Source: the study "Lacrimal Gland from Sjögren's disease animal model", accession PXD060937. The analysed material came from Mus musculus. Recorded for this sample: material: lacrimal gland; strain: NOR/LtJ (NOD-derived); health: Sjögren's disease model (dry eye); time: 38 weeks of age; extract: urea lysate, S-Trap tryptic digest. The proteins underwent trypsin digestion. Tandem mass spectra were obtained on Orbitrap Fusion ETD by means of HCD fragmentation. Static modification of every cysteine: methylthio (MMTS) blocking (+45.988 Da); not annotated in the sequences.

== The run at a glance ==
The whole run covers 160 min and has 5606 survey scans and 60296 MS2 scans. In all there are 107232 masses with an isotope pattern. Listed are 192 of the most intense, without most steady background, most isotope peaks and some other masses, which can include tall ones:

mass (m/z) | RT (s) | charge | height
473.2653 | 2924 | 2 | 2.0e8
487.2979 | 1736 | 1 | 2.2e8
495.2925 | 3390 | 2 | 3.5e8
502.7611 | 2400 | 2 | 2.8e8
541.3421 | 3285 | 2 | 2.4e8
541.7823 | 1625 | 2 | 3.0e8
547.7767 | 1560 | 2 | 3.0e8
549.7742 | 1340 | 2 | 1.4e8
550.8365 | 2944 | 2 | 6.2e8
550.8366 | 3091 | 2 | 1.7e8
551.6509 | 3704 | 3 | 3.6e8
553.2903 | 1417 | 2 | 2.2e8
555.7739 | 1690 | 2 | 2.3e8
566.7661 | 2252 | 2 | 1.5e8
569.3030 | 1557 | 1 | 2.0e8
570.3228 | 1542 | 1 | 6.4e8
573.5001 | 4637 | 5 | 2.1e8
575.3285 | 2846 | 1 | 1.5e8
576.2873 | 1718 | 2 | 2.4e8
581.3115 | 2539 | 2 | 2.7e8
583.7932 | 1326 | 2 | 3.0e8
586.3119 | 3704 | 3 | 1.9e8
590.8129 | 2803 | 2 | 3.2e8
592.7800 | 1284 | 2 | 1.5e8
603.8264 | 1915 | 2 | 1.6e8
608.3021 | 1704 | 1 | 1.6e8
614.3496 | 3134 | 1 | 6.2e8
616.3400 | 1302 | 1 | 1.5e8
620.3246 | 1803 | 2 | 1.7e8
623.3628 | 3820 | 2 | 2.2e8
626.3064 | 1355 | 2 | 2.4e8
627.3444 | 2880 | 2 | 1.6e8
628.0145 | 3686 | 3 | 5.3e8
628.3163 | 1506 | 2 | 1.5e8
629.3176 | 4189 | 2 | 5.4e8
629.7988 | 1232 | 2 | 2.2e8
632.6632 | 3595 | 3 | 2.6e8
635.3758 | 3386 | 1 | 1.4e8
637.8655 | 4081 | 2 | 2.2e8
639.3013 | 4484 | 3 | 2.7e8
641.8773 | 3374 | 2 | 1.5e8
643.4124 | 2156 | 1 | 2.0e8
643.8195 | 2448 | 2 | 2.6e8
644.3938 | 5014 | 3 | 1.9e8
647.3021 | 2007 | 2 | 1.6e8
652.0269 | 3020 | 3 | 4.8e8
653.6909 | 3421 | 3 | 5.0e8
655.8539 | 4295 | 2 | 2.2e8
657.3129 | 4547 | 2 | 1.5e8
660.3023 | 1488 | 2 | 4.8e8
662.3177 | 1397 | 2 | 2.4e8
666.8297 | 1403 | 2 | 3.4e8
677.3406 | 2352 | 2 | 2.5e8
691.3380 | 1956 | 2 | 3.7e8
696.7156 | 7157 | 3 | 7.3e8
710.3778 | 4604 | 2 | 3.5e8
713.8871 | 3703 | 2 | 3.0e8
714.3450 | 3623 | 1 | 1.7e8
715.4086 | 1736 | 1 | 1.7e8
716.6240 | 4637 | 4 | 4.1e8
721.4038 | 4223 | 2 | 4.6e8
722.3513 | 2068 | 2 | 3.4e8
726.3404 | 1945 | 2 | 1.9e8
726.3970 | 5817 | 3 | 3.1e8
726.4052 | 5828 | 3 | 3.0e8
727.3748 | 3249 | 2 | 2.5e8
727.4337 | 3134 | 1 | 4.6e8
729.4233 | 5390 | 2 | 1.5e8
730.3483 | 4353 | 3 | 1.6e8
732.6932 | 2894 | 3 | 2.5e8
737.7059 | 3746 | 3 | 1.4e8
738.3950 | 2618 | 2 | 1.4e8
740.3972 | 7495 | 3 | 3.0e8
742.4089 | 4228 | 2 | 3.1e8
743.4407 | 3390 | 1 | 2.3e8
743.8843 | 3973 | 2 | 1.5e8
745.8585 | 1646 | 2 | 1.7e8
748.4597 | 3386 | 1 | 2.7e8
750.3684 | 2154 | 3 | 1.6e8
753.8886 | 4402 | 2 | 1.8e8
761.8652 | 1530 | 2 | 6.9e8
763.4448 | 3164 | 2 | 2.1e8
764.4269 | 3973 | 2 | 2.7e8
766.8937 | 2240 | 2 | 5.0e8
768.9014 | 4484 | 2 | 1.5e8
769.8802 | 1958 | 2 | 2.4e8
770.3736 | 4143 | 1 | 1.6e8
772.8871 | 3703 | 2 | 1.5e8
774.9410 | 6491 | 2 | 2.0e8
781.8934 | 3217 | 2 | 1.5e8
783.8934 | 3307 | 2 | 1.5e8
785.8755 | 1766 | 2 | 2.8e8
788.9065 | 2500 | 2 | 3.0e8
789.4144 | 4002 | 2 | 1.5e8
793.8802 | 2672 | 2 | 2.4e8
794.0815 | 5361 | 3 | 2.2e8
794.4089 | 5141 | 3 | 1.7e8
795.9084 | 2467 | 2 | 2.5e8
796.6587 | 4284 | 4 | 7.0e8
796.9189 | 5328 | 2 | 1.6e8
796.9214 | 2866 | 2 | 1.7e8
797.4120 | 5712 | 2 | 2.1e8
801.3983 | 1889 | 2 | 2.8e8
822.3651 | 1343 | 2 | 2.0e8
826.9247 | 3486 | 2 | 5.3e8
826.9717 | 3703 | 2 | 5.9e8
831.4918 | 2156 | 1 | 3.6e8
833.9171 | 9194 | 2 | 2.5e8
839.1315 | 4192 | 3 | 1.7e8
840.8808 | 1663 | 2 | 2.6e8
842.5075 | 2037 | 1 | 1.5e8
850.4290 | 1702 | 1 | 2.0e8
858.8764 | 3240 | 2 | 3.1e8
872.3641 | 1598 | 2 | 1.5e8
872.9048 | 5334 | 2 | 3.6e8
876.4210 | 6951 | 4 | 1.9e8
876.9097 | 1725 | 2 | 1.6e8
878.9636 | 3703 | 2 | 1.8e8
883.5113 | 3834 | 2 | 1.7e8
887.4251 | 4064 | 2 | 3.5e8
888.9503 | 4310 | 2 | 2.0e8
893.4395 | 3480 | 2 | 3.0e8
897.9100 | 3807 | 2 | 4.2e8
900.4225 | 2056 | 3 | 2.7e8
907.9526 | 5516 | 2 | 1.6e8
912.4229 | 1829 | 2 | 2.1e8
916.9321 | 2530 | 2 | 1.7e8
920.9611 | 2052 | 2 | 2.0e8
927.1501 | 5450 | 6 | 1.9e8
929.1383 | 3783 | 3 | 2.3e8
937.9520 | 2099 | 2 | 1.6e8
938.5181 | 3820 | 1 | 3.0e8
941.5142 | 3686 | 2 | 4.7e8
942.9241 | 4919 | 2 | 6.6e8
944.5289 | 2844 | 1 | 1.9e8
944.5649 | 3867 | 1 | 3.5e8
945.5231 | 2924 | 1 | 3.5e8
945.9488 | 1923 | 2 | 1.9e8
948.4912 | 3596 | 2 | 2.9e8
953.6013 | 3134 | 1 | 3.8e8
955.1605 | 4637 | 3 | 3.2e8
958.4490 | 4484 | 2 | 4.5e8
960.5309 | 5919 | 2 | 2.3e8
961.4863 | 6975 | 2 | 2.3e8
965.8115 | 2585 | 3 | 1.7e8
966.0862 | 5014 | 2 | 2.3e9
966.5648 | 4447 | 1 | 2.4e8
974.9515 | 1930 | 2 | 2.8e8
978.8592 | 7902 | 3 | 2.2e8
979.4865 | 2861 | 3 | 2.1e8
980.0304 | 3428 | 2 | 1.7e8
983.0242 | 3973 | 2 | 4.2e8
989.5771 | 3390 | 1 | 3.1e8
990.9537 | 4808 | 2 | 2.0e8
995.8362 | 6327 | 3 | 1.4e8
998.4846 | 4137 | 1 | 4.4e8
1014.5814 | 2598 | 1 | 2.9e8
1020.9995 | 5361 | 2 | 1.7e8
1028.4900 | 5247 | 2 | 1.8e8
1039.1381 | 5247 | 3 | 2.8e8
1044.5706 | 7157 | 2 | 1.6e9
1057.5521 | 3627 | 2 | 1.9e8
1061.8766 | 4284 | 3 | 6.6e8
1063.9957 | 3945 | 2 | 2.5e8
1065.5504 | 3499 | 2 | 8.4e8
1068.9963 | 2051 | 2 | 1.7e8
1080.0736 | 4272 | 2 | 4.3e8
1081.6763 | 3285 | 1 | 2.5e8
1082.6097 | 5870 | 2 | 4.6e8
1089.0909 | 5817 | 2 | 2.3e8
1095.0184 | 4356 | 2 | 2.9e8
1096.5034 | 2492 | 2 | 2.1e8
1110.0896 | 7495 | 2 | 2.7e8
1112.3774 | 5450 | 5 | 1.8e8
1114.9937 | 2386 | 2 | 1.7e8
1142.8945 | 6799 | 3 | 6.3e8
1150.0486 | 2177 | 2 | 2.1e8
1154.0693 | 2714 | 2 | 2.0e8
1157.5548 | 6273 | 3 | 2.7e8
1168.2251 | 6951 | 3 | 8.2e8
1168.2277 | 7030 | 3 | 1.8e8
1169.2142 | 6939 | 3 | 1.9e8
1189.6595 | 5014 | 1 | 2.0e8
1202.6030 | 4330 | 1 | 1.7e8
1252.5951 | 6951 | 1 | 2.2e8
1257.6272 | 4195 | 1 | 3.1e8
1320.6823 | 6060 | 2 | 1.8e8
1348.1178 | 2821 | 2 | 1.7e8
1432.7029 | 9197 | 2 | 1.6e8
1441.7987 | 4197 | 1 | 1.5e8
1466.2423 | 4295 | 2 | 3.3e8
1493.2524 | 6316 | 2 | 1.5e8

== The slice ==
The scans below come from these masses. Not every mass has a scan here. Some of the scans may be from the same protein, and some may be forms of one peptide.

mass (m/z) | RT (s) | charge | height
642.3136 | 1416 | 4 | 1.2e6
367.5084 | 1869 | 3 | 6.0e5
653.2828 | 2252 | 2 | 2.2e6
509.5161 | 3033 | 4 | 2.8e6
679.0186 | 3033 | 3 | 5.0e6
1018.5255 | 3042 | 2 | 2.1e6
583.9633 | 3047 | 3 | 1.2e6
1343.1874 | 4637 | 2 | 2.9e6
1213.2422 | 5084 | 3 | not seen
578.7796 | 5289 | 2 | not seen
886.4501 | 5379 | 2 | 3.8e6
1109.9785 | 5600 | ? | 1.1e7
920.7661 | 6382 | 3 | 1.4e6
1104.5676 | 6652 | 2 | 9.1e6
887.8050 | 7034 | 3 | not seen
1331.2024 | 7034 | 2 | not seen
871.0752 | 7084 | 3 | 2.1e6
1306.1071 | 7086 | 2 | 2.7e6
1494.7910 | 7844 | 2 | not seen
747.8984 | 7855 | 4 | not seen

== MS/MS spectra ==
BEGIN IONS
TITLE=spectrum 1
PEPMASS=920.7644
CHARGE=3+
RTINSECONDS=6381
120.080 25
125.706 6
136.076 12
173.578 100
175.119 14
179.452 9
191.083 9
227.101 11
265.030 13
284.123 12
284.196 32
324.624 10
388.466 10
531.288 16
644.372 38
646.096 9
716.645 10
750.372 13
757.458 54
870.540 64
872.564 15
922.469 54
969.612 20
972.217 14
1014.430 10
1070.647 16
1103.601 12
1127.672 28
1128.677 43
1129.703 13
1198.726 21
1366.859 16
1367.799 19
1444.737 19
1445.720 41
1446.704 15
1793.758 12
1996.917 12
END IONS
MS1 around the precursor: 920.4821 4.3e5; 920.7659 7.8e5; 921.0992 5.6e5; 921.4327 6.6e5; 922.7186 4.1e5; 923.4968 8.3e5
Interpreted peaks: y1 = 175.12, y4 = 531.29, y5 = 644.37, y6 = 757.46, y7 = 870.54, y8 = 969.61, y9 = 1070.65, y10 = 1127.67, y11 = 1198.73, b2 = 265.03, int(GPE) = 284.12
Putative peptide: DCVGPEVENACANPAAGTVILLENLR
ID confidence: 90%

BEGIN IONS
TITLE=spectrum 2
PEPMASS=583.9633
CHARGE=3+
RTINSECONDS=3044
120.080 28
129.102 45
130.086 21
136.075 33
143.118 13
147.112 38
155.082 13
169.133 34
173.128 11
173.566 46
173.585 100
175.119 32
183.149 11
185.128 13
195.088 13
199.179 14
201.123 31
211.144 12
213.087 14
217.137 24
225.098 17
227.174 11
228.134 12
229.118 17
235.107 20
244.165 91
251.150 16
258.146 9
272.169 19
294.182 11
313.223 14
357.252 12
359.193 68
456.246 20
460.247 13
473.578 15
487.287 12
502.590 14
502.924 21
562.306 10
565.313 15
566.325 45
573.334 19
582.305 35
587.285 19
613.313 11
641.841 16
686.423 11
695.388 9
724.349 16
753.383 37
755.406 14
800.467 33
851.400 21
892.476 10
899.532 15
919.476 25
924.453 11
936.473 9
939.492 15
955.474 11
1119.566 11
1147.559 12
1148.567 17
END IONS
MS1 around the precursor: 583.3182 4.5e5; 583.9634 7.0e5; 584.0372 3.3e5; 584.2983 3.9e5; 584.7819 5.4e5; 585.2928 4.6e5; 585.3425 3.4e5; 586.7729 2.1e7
Interpreted peaks: y1 = 147.11, y3 = 359.19, y5 = 587.29, y13+++ = 473.58, y14++ = 753.38, y14+++ = 502.59, b5 = 582.31, b8 = 892.48, y1-H2O = 129.10, y1-NH3 = 130.09, a2 = 217.14, y14+++ isotope = 502.92
Putative peptide: LMSHLGRPDGVPMPDK
ID confidence: 90%

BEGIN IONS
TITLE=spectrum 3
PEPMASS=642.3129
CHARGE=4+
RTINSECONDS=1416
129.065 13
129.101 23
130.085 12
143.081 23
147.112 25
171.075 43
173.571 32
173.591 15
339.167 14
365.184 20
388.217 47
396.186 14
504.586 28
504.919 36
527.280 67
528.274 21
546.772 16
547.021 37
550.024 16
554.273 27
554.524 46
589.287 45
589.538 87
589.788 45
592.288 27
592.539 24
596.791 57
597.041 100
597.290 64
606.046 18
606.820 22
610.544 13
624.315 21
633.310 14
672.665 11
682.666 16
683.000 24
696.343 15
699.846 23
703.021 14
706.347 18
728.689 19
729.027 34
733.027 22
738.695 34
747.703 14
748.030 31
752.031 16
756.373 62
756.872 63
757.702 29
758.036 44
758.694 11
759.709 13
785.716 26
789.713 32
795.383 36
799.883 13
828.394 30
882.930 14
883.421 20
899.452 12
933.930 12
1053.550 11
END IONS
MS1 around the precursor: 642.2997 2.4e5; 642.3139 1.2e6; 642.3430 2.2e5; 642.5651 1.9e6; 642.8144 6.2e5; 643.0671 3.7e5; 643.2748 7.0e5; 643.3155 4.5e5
Interpreted peaks: none made
Putative peptide: no confident match

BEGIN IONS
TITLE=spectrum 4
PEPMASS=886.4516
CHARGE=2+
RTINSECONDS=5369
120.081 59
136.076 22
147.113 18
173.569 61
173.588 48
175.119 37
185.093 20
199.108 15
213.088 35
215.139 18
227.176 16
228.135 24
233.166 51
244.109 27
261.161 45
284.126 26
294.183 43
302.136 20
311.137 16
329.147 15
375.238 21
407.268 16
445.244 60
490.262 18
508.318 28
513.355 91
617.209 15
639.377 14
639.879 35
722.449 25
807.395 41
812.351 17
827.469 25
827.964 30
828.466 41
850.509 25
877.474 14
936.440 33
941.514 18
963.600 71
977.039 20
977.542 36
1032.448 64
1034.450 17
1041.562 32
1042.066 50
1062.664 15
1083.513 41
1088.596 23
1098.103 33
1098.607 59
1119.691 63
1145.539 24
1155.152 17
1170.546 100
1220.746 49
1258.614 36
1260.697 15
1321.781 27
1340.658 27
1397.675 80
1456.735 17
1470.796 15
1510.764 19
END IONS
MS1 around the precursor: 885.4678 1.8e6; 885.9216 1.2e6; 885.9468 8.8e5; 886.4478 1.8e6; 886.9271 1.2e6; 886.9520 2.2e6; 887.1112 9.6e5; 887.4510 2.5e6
Interpreted peaks: y1 = 147.11, y2 = 294.18, y3 = 407.27, y4 = 508.32, y6 = 722.45, y7 = 850.51, y8 = 963.60, y9 = 1062.66, y10 = 1119.69, y11 = 1220.75, y12 = 1321.78, y13 = 1470.80, b3 = 302.14, b2-H2O = 213.09, b3-H2O = 284.13, b10-H2O = 1032.45, imm. F = 120.08
Putative peptide: ETACTTGVLQTLTLFK
ID confidence: 99%

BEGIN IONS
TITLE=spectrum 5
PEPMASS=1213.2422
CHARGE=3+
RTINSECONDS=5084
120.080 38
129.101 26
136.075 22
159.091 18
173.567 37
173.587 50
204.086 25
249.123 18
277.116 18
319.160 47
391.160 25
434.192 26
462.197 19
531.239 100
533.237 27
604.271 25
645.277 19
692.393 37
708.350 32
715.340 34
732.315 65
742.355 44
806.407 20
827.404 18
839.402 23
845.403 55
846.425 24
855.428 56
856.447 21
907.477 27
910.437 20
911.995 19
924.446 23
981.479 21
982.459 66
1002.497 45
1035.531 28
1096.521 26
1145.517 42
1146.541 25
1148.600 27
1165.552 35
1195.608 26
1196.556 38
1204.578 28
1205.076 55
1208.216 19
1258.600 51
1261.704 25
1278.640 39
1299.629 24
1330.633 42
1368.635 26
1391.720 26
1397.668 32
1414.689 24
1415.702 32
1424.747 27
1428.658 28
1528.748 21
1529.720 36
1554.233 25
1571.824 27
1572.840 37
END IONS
Interpreted peaks: y3 = 319.16, y4 = 434.19, y5 = 531.24, y6 = 645.28, y7 = 732.32, y8 = 845.40, y9 = 982.46, y10 = 1145.52, y11 = 1258.60, y13 = 1414.69, y14 = 1529.72, b2 = 277.12, b3 = 391.16, b4 = 462.20, b5 = 533.24, b6 = 604.27, b13 = 1299.63, b14 = 1428.66, b29++ = 1554.23, y1-H2O = 129.10, y13-NH3 = 1397.67, y20-H2O++ = 1096.52, a2 = 249.12, imm. F = 120.08, imm. Y = 136.08, y13 isotope = 1415.70
Putative peptide: FENAAAGNKPEAVEVTFADFDGVLYHISNPN(deam)GDK
ID confidence: 98%

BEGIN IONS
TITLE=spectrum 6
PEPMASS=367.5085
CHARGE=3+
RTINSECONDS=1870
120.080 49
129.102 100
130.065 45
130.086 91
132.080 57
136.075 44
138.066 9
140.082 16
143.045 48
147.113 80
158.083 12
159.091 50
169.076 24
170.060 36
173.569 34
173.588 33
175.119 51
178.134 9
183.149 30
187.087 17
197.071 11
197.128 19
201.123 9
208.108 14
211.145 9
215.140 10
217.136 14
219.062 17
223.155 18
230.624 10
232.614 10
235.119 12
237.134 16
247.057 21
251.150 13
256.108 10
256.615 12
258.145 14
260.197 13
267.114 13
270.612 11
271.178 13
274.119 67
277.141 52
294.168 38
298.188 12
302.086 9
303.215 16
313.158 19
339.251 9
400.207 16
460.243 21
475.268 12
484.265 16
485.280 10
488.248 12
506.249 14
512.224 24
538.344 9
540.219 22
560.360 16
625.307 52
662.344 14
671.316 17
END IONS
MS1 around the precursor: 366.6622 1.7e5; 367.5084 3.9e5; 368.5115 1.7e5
Interpreted peaks: y1 = 147.11, y2 = 260.20, y4 = 506.25, y5 = 662.34, y6++ = 400.21, y1-H2O = 129.10, y1-NH3 = 130.09, a2 = 274.12, int(HRPC) = 540.22, imm. W = 159.09
Putative peptide: DWHRPCLK
ID confidence: 99%

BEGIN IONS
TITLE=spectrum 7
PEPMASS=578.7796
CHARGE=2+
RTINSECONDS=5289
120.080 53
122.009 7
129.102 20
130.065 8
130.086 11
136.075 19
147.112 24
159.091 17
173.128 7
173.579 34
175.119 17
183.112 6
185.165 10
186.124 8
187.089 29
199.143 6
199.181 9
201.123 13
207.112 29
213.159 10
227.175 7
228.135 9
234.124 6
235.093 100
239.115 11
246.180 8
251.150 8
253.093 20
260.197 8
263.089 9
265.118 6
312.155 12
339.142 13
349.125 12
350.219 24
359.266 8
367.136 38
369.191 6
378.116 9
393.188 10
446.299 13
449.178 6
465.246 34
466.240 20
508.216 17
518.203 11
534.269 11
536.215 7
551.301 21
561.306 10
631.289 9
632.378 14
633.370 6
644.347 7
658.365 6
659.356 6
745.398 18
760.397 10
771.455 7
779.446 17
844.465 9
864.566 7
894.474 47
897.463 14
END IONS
Interpreted peaks: y1 = 147.11, y2 = 246.18, y3 = 359.27, y4 = 446.30, y5 = 632.38, y6 = 779.45, y7 = 894.47, b2 = 263.09, b3 = 378.12, y1-H2O = 129.10, y1-NH3 = 130.09, a1 = 122.01, a2 = 235.09, int(FWSL) = 534.27, int(DFWS) = 536.22, imm. F = 120.08, imm. W = 159.09
Putative peptide: CLDFWSLVK
ID confidence: 99%

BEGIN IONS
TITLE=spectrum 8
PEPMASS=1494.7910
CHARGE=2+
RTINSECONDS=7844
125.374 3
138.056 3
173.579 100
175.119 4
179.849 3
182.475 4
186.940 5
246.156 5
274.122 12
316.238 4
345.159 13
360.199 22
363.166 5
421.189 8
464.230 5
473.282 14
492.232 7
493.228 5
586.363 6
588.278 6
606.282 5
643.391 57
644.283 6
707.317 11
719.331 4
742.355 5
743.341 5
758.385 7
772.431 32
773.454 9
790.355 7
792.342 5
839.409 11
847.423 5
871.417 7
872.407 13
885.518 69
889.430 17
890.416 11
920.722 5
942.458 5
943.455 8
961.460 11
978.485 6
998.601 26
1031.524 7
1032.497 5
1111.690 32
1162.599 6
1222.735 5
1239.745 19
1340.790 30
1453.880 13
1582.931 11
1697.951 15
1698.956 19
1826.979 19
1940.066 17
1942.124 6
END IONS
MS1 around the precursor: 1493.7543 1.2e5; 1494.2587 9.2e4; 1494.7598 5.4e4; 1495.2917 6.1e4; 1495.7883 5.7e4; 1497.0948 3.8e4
Interpreted peaks: y1 = 175.12, y2 = 246.16, y3 = 360.20, y4 = 473.28, y5 = 586.36, y6 = 643.39, y7 = 772.43, y8 = 885.52, y9 = 998.60, y10 = 1111.69, y11 = 1239.75, y12 = 1340.79, y13 = 1453.88, y14 = 1582.93, y15 = 1697.95, y16 = 1826.98, y17 = 1940.07, b3 = 274.12, b4 = 345.16, b5 = 492.23, b6 = 606.28, b7 = 707.32, b10 = 978.49, b12 = 1162.60, y11-NH3 = 1222.74, b8-H2O = 790.36, b9-H2O = 889.43, b9-NH3 = 890.42, b10-NH3 = 961.46, b11-NH3 = 1032.50, a5 = 464.23, int(FNT) = 363.17, y15 isotope = 1698.96
Putative peptide: MAAAFNTTVAALEDELTQLILEGLINAR
ID confidence: 99%

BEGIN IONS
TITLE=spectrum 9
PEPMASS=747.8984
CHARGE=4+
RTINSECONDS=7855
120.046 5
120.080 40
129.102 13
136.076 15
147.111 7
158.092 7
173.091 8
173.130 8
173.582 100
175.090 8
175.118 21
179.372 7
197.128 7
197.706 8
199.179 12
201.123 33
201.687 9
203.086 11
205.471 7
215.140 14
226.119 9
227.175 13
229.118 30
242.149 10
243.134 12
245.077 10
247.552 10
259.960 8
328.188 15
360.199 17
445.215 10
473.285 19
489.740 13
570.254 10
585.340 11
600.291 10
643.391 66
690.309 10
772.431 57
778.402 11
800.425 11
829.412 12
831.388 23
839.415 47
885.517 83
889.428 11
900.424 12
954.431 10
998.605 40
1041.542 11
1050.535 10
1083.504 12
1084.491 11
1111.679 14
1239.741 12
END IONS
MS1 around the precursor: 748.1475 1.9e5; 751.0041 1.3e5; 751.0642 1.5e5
The same neutral mass as scan 8, in a different charge state and at about the same time. Recurring here: that scan's y3, y4, y6, y7, y8, y9, y10 and y11.
Interpreted peaks: y1 = 175.12, y3 = 360.20, y4 = 473.29, y6 = 643.39, y7 = 772.43, y8 = 885.52, y9 = 998.61, y10 = 1111.68, y11 = 1239.74, b2 = 203.09, y1-NH3 = 158.09, b9-H2O = 889.43, a2 = 175.09, int(TV-CO) = 173.13, int(LT-H2O) = 197.13, int(LI-CO) = 199.18, int(TV) = 201.12, int(LT) = 215.14, int(LI) = 227.18, int(QL) = 242.15, int(LE) = 243.13, int(ED) = 245.08, imm. F = 120.08
Putative peptide: MAAAFNTTVAALEDELTQLILEGLINAR
ID confidence: 90%

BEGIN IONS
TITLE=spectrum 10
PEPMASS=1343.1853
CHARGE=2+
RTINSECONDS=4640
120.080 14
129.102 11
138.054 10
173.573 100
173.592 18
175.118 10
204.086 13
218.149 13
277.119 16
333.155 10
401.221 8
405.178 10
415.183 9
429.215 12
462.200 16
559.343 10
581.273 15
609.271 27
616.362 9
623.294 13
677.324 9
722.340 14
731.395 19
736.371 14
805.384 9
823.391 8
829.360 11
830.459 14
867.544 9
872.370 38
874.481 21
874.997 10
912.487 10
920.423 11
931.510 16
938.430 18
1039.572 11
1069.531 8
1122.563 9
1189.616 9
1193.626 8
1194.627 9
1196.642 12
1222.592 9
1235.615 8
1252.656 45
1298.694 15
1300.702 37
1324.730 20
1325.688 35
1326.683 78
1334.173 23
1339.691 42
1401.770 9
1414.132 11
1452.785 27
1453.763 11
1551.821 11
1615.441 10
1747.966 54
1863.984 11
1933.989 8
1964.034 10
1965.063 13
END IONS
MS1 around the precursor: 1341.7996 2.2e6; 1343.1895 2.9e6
Interpreted peaks: y2 = 218.15, y5 = 559.34, y7 = 731.40, y8 = 830.46, y9 = 931.51, y12 = 1252.66, y13 = 1339.69, y14 = 1452.79, y15 = 1551.82, y17 = 1747.97, y17++ = 874.48, y19 = 1964.03, b2 = 277.12, b3 = 405.18, b4 = 462.20, b5 = 609.27, b6 = 722.34, b7 = 823.39, b8 = 938.43, y1-H2O = 129.10, y12-NH3 = 1235.62, y23-NH3++ = 1196.64, b7-H2O = 805.38, b8-H2O = 920.42, a5 = 581.27, parent-H2O++ = 1334.17, int(QGF) = 333.16, imm. F = 120.08
Putative peptide: FEQGFITDPVVLSPSHTVGDVLEAK
ID confidence: 99%

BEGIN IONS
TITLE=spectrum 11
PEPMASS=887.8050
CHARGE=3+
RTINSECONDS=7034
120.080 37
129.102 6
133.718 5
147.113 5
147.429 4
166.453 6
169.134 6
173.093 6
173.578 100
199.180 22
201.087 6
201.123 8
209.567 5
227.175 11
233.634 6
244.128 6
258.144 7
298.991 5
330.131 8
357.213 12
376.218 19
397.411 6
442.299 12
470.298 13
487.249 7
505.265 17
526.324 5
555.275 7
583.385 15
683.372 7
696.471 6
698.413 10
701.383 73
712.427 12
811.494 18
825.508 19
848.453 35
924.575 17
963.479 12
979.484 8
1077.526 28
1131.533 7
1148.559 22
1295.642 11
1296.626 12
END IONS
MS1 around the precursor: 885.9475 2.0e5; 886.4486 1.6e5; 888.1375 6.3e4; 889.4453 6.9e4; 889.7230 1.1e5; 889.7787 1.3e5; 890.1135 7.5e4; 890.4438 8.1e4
Interpreted peaks: y1 = 147.11, y3 = 376.22, y4 = 505.27, y6 = 701.38, y7 = 848.45, y8 = 963.48, y9 = 1077.53, y10 = 1148.56, y11 = 1295.64, b2 = 227.18, b5 = 470.30, b6 = 583.39, b7 = 696.47, b8 = 825.51, b9 = 924.58, y1-H2O = 129.10, y2-NH3 = 258.14, y4-H2O = 487.25, y4-H2O++ = 244.13, y6-H2O = 683.37, y10-NH3 = 1131.53, a2 = 199.18, a5 = 442.30, int(AE-CO) = 173.09, int(AE) = 201.09, int(LS) = 201.12, int(AEE) = 330.13, int(LSGV) = 357.21, int(PVETQ) = 555.28, imm. F = 120.08
Putative peptide: ILSGVILEVIAEEFANDFPVETQK
ID confidence: 99%

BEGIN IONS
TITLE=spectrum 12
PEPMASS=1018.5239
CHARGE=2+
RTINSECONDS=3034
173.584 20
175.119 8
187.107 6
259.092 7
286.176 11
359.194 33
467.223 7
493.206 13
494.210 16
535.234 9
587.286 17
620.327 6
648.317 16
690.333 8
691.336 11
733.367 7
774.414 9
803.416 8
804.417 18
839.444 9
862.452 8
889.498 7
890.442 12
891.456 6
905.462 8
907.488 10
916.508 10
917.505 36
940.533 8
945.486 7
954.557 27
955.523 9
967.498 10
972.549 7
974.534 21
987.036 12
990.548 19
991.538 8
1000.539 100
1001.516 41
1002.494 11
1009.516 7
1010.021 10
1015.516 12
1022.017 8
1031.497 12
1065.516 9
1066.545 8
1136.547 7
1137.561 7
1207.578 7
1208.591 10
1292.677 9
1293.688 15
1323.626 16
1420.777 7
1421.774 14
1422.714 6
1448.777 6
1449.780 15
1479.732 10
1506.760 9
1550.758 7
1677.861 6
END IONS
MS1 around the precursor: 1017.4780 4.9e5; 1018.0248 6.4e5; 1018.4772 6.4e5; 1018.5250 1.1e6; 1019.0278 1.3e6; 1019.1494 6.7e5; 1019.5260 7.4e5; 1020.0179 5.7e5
Interpreted peaks: none made
Putative peptide: not identified

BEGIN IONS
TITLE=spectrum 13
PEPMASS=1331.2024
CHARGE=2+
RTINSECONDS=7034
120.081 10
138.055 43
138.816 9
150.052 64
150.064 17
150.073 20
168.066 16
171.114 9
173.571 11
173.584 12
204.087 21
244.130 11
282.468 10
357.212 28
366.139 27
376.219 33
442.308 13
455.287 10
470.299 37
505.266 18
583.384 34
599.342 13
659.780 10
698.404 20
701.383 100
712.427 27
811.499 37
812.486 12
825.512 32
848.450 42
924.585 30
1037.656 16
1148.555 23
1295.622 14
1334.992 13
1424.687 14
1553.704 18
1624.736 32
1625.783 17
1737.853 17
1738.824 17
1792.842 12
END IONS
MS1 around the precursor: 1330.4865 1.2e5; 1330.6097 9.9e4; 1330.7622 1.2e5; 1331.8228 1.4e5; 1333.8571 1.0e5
The same neutral mass as scan 11, in a different charge state and at about the same time. The peaks in common include scan 11's b8, b9, y3, y4, y6, y7, y10 and y11.
Interpreted peaks: y3 = 376.22, y4 = 505.27, y6 = 701.38, y7 = 848.45, y10 = 1148.56, y11 = 1295.62, y12 = 1424.69, y13 = 1553.70, y14 = 1624.74, y15 = 1737.85, b5 = 470.30, b6 = 583.38, b8 = 825.51, b9 = 924.59, b10 = 1037.66, int(SGV) = 244.13, int(LSGV) = 357.21, int(VILE) = 455.29, imm. F = 120.08
Putative peptide: ILSGVILEVIAEEFANDFPVETQK
ID confidence: 99%

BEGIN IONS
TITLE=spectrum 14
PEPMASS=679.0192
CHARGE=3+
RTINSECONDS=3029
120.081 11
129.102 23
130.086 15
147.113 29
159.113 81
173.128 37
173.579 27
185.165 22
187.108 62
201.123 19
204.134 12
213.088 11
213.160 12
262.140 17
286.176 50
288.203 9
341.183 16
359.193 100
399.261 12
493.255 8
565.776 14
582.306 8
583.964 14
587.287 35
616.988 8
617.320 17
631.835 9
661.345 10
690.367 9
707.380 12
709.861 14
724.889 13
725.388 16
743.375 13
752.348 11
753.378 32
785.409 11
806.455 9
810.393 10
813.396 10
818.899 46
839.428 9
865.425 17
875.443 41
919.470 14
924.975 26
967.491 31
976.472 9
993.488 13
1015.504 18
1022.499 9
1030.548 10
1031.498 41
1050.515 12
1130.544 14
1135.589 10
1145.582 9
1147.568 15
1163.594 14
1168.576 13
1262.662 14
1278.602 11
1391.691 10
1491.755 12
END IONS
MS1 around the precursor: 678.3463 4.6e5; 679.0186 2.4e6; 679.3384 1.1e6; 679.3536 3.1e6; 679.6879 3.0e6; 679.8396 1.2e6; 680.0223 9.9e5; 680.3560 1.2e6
Against scan 2, the neutral mass is about 285.17 Da heavier. Recurring here: that scan's y1, y3, y5 and y14++.
Interpreted peaks: y1 = 147.11, y2 = 262.14, y3 = 359.19, y5 = 587.29, y7 = 743.38, y11 = 1168.58, y13++ = 709.86, y14++ = 753.38, y15++ = 818.90, y16++ = 875.44, y16+++ = 583.96, y17++ = 924.98, y17+++ = 616.99, b2 = 187.11, b3 = 286.18, b4 = 399.26, b14++ = 724.89, y1-H2O = 129.10, y1-NH3 = 130.09, y3-H2O = 341.18, y15-NH3++ = 810.39, a2 = 159.11, int(VL-CO) = 185.17, int(PD) = 213.09, int(VL) = 213.16, y17+++ isotope = 617.32, b14++ isotope = 725.39
Putative peptide: SVVLMSHLGRPDGVPMPDK
ID confidence: 99%

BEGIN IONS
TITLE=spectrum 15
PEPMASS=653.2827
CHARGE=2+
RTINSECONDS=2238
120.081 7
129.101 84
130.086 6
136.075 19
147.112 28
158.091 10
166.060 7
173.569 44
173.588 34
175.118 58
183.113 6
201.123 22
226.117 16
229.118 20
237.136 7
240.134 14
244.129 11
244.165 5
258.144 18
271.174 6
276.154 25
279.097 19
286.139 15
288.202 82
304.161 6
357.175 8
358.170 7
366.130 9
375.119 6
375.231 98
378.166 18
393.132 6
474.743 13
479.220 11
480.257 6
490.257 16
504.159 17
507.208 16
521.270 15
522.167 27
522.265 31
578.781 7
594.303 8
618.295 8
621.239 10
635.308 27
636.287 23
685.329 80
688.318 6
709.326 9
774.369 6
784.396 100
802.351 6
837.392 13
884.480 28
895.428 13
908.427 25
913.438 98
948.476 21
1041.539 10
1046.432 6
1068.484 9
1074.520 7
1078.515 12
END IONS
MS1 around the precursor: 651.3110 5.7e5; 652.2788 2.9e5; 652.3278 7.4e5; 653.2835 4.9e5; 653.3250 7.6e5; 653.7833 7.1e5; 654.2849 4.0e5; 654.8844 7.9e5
Interpreted peaks: y1 = 175.12, y2 = 304.16, y4 = 522.27, y5 = 685.33, y6 = 784.40, y7 = 913.44, y8 = 1041.54, y8++ = 521.27, y9++ = 578.78, b4 = 522.17, b5 = 621.24, y1-NH3 = 158.09, y3-NH3 = 358.17, y7-H2O = 895.43, b3-H2O = 375.12, b4-H2O = 504.16, imm. F = 120.08, imm. Y = 136.08
Putative peptide: CDKEVYFAER
ID confidence: 99%

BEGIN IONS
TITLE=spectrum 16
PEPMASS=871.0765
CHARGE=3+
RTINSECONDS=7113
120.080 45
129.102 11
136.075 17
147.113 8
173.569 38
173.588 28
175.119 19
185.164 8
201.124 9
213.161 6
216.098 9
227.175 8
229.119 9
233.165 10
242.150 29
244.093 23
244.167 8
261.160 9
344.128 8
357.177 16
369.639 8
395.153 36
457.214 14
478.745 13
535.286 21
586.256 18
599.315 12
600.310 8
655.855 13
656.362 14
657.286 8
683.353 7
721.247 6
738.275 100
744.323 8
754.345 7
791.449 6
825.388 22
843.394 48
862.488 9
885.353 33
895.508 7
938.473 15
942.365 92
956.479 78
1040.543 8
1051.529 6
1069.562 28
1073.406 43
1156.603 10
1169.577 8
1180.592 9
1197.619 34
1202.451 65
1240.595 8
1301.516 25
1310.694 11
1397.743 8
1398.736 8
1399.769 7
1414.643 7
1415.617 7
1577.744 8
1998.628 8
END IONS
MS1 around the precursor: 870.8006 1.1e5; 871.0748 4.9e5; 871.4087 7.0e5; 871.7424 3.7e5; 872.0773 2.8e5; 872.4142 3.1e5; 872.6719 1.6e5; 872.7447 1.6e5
Interpreted peaks: y1 = 175.12, y3 = 395.15, y6 = 738.28, y6++ = 369.64, y7 = 885.35, y8 = 942.37, y9 = 1073.41, y10 = 1202.45, y11 = 1301.52, b6 = 657.29, b7 = 744.32, b8 = 843.39, b9 = 956.48, b10 = 1069.56, b11 = 1197.62, b12 = 1310.69, y6-NH3 = 721.25, b8-H2O = 825.39, b9-H2O = 938.47, b11-NH3 = 1180.59, int(VI-CO) = 185.16, int(LD-CO) = 201.12, int(VI) = 213.16, int(II) = 227.18, int(LD) = 229.12, int(IQ) = 242.15, int(PMD) = 344.13, int(PMLD) = 457.21, int(PMLDE) = 586.26, imm. F = 120.08
Putative peptide: APMLDESVIIQLVEMGFPMDACR
ID confidence: 99%

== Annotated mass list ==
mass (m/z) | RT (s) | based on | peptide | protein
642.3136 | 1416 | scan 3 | unlabelled | -
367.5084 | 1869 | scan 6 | DWHRPCLK | Crip1
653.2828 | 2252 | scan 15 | CDKEVYFAER | Crip1
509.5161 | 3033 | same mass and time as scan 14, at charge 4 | SVVLMSHLGRPDGVPMPDK | Pgk1
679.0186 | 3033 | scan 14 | SVVLMSHLGRPDGVPMPDK | Pgk1
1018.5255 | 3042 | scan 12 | unlabelled | -
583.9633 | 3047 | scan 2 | LMSHLGRPDGVPMPDK | Pgk1
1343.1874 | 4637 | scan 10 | FEQGFITDPVVLSPSHTVGDVLEAK | Impdh1
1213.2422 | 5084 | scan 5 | FENAAAGNKPEAVEVTFADFDGVLYHISNPN(deam)GDK | Arpc2
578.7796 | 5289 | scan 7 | CLDFWSLVK | Ifi47
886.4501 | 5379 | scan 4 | ETACTTGVLQTLTLFK | Dnpep
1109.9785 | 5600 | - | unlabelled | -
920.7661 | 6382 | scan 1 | DCVGPEVENACANPAAGTVILLENLR | Pgk1
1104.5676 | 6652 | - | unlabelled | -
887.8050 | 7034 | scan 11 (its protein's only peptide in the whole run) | ILSGVILEVIAEEFANDFPVETQK | Cygb (rests on one peptide)
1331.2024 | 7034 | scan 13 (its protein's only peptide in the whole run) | ILSGVILEVIAEEFANDFPVETQK | Cygb (rests on one peptide)
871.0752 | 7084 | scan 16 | APMLDESVIIQLVEMGFPMDACR | a variant or close relative of Usp5
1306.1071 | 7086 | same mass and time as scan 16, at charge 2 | APMLDESVIIQLVEMGFPMDACR | a variant or close relative of Usp5
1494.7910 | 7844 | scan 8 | MAAAFNTTVAALEDELTQLILEGLINAR | Gps1
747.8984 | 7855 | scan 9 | MAAAFNTTVAALEDELTQLILEGLINAR | Gps1

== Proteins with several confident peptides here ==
- Scans 1, 2 and 14: 3 peptides of Phosphoglycerate kinase 1 (Pgk1, P09411). These scans cover residues 57-75 and 98-123 of its 417 residues.
- Scans 6 and 15: 2 peptides of Cysteine-rich protein 1 (Crip1, P63254). These scans cover residues 7-16 and 23-30 of its 77 residues.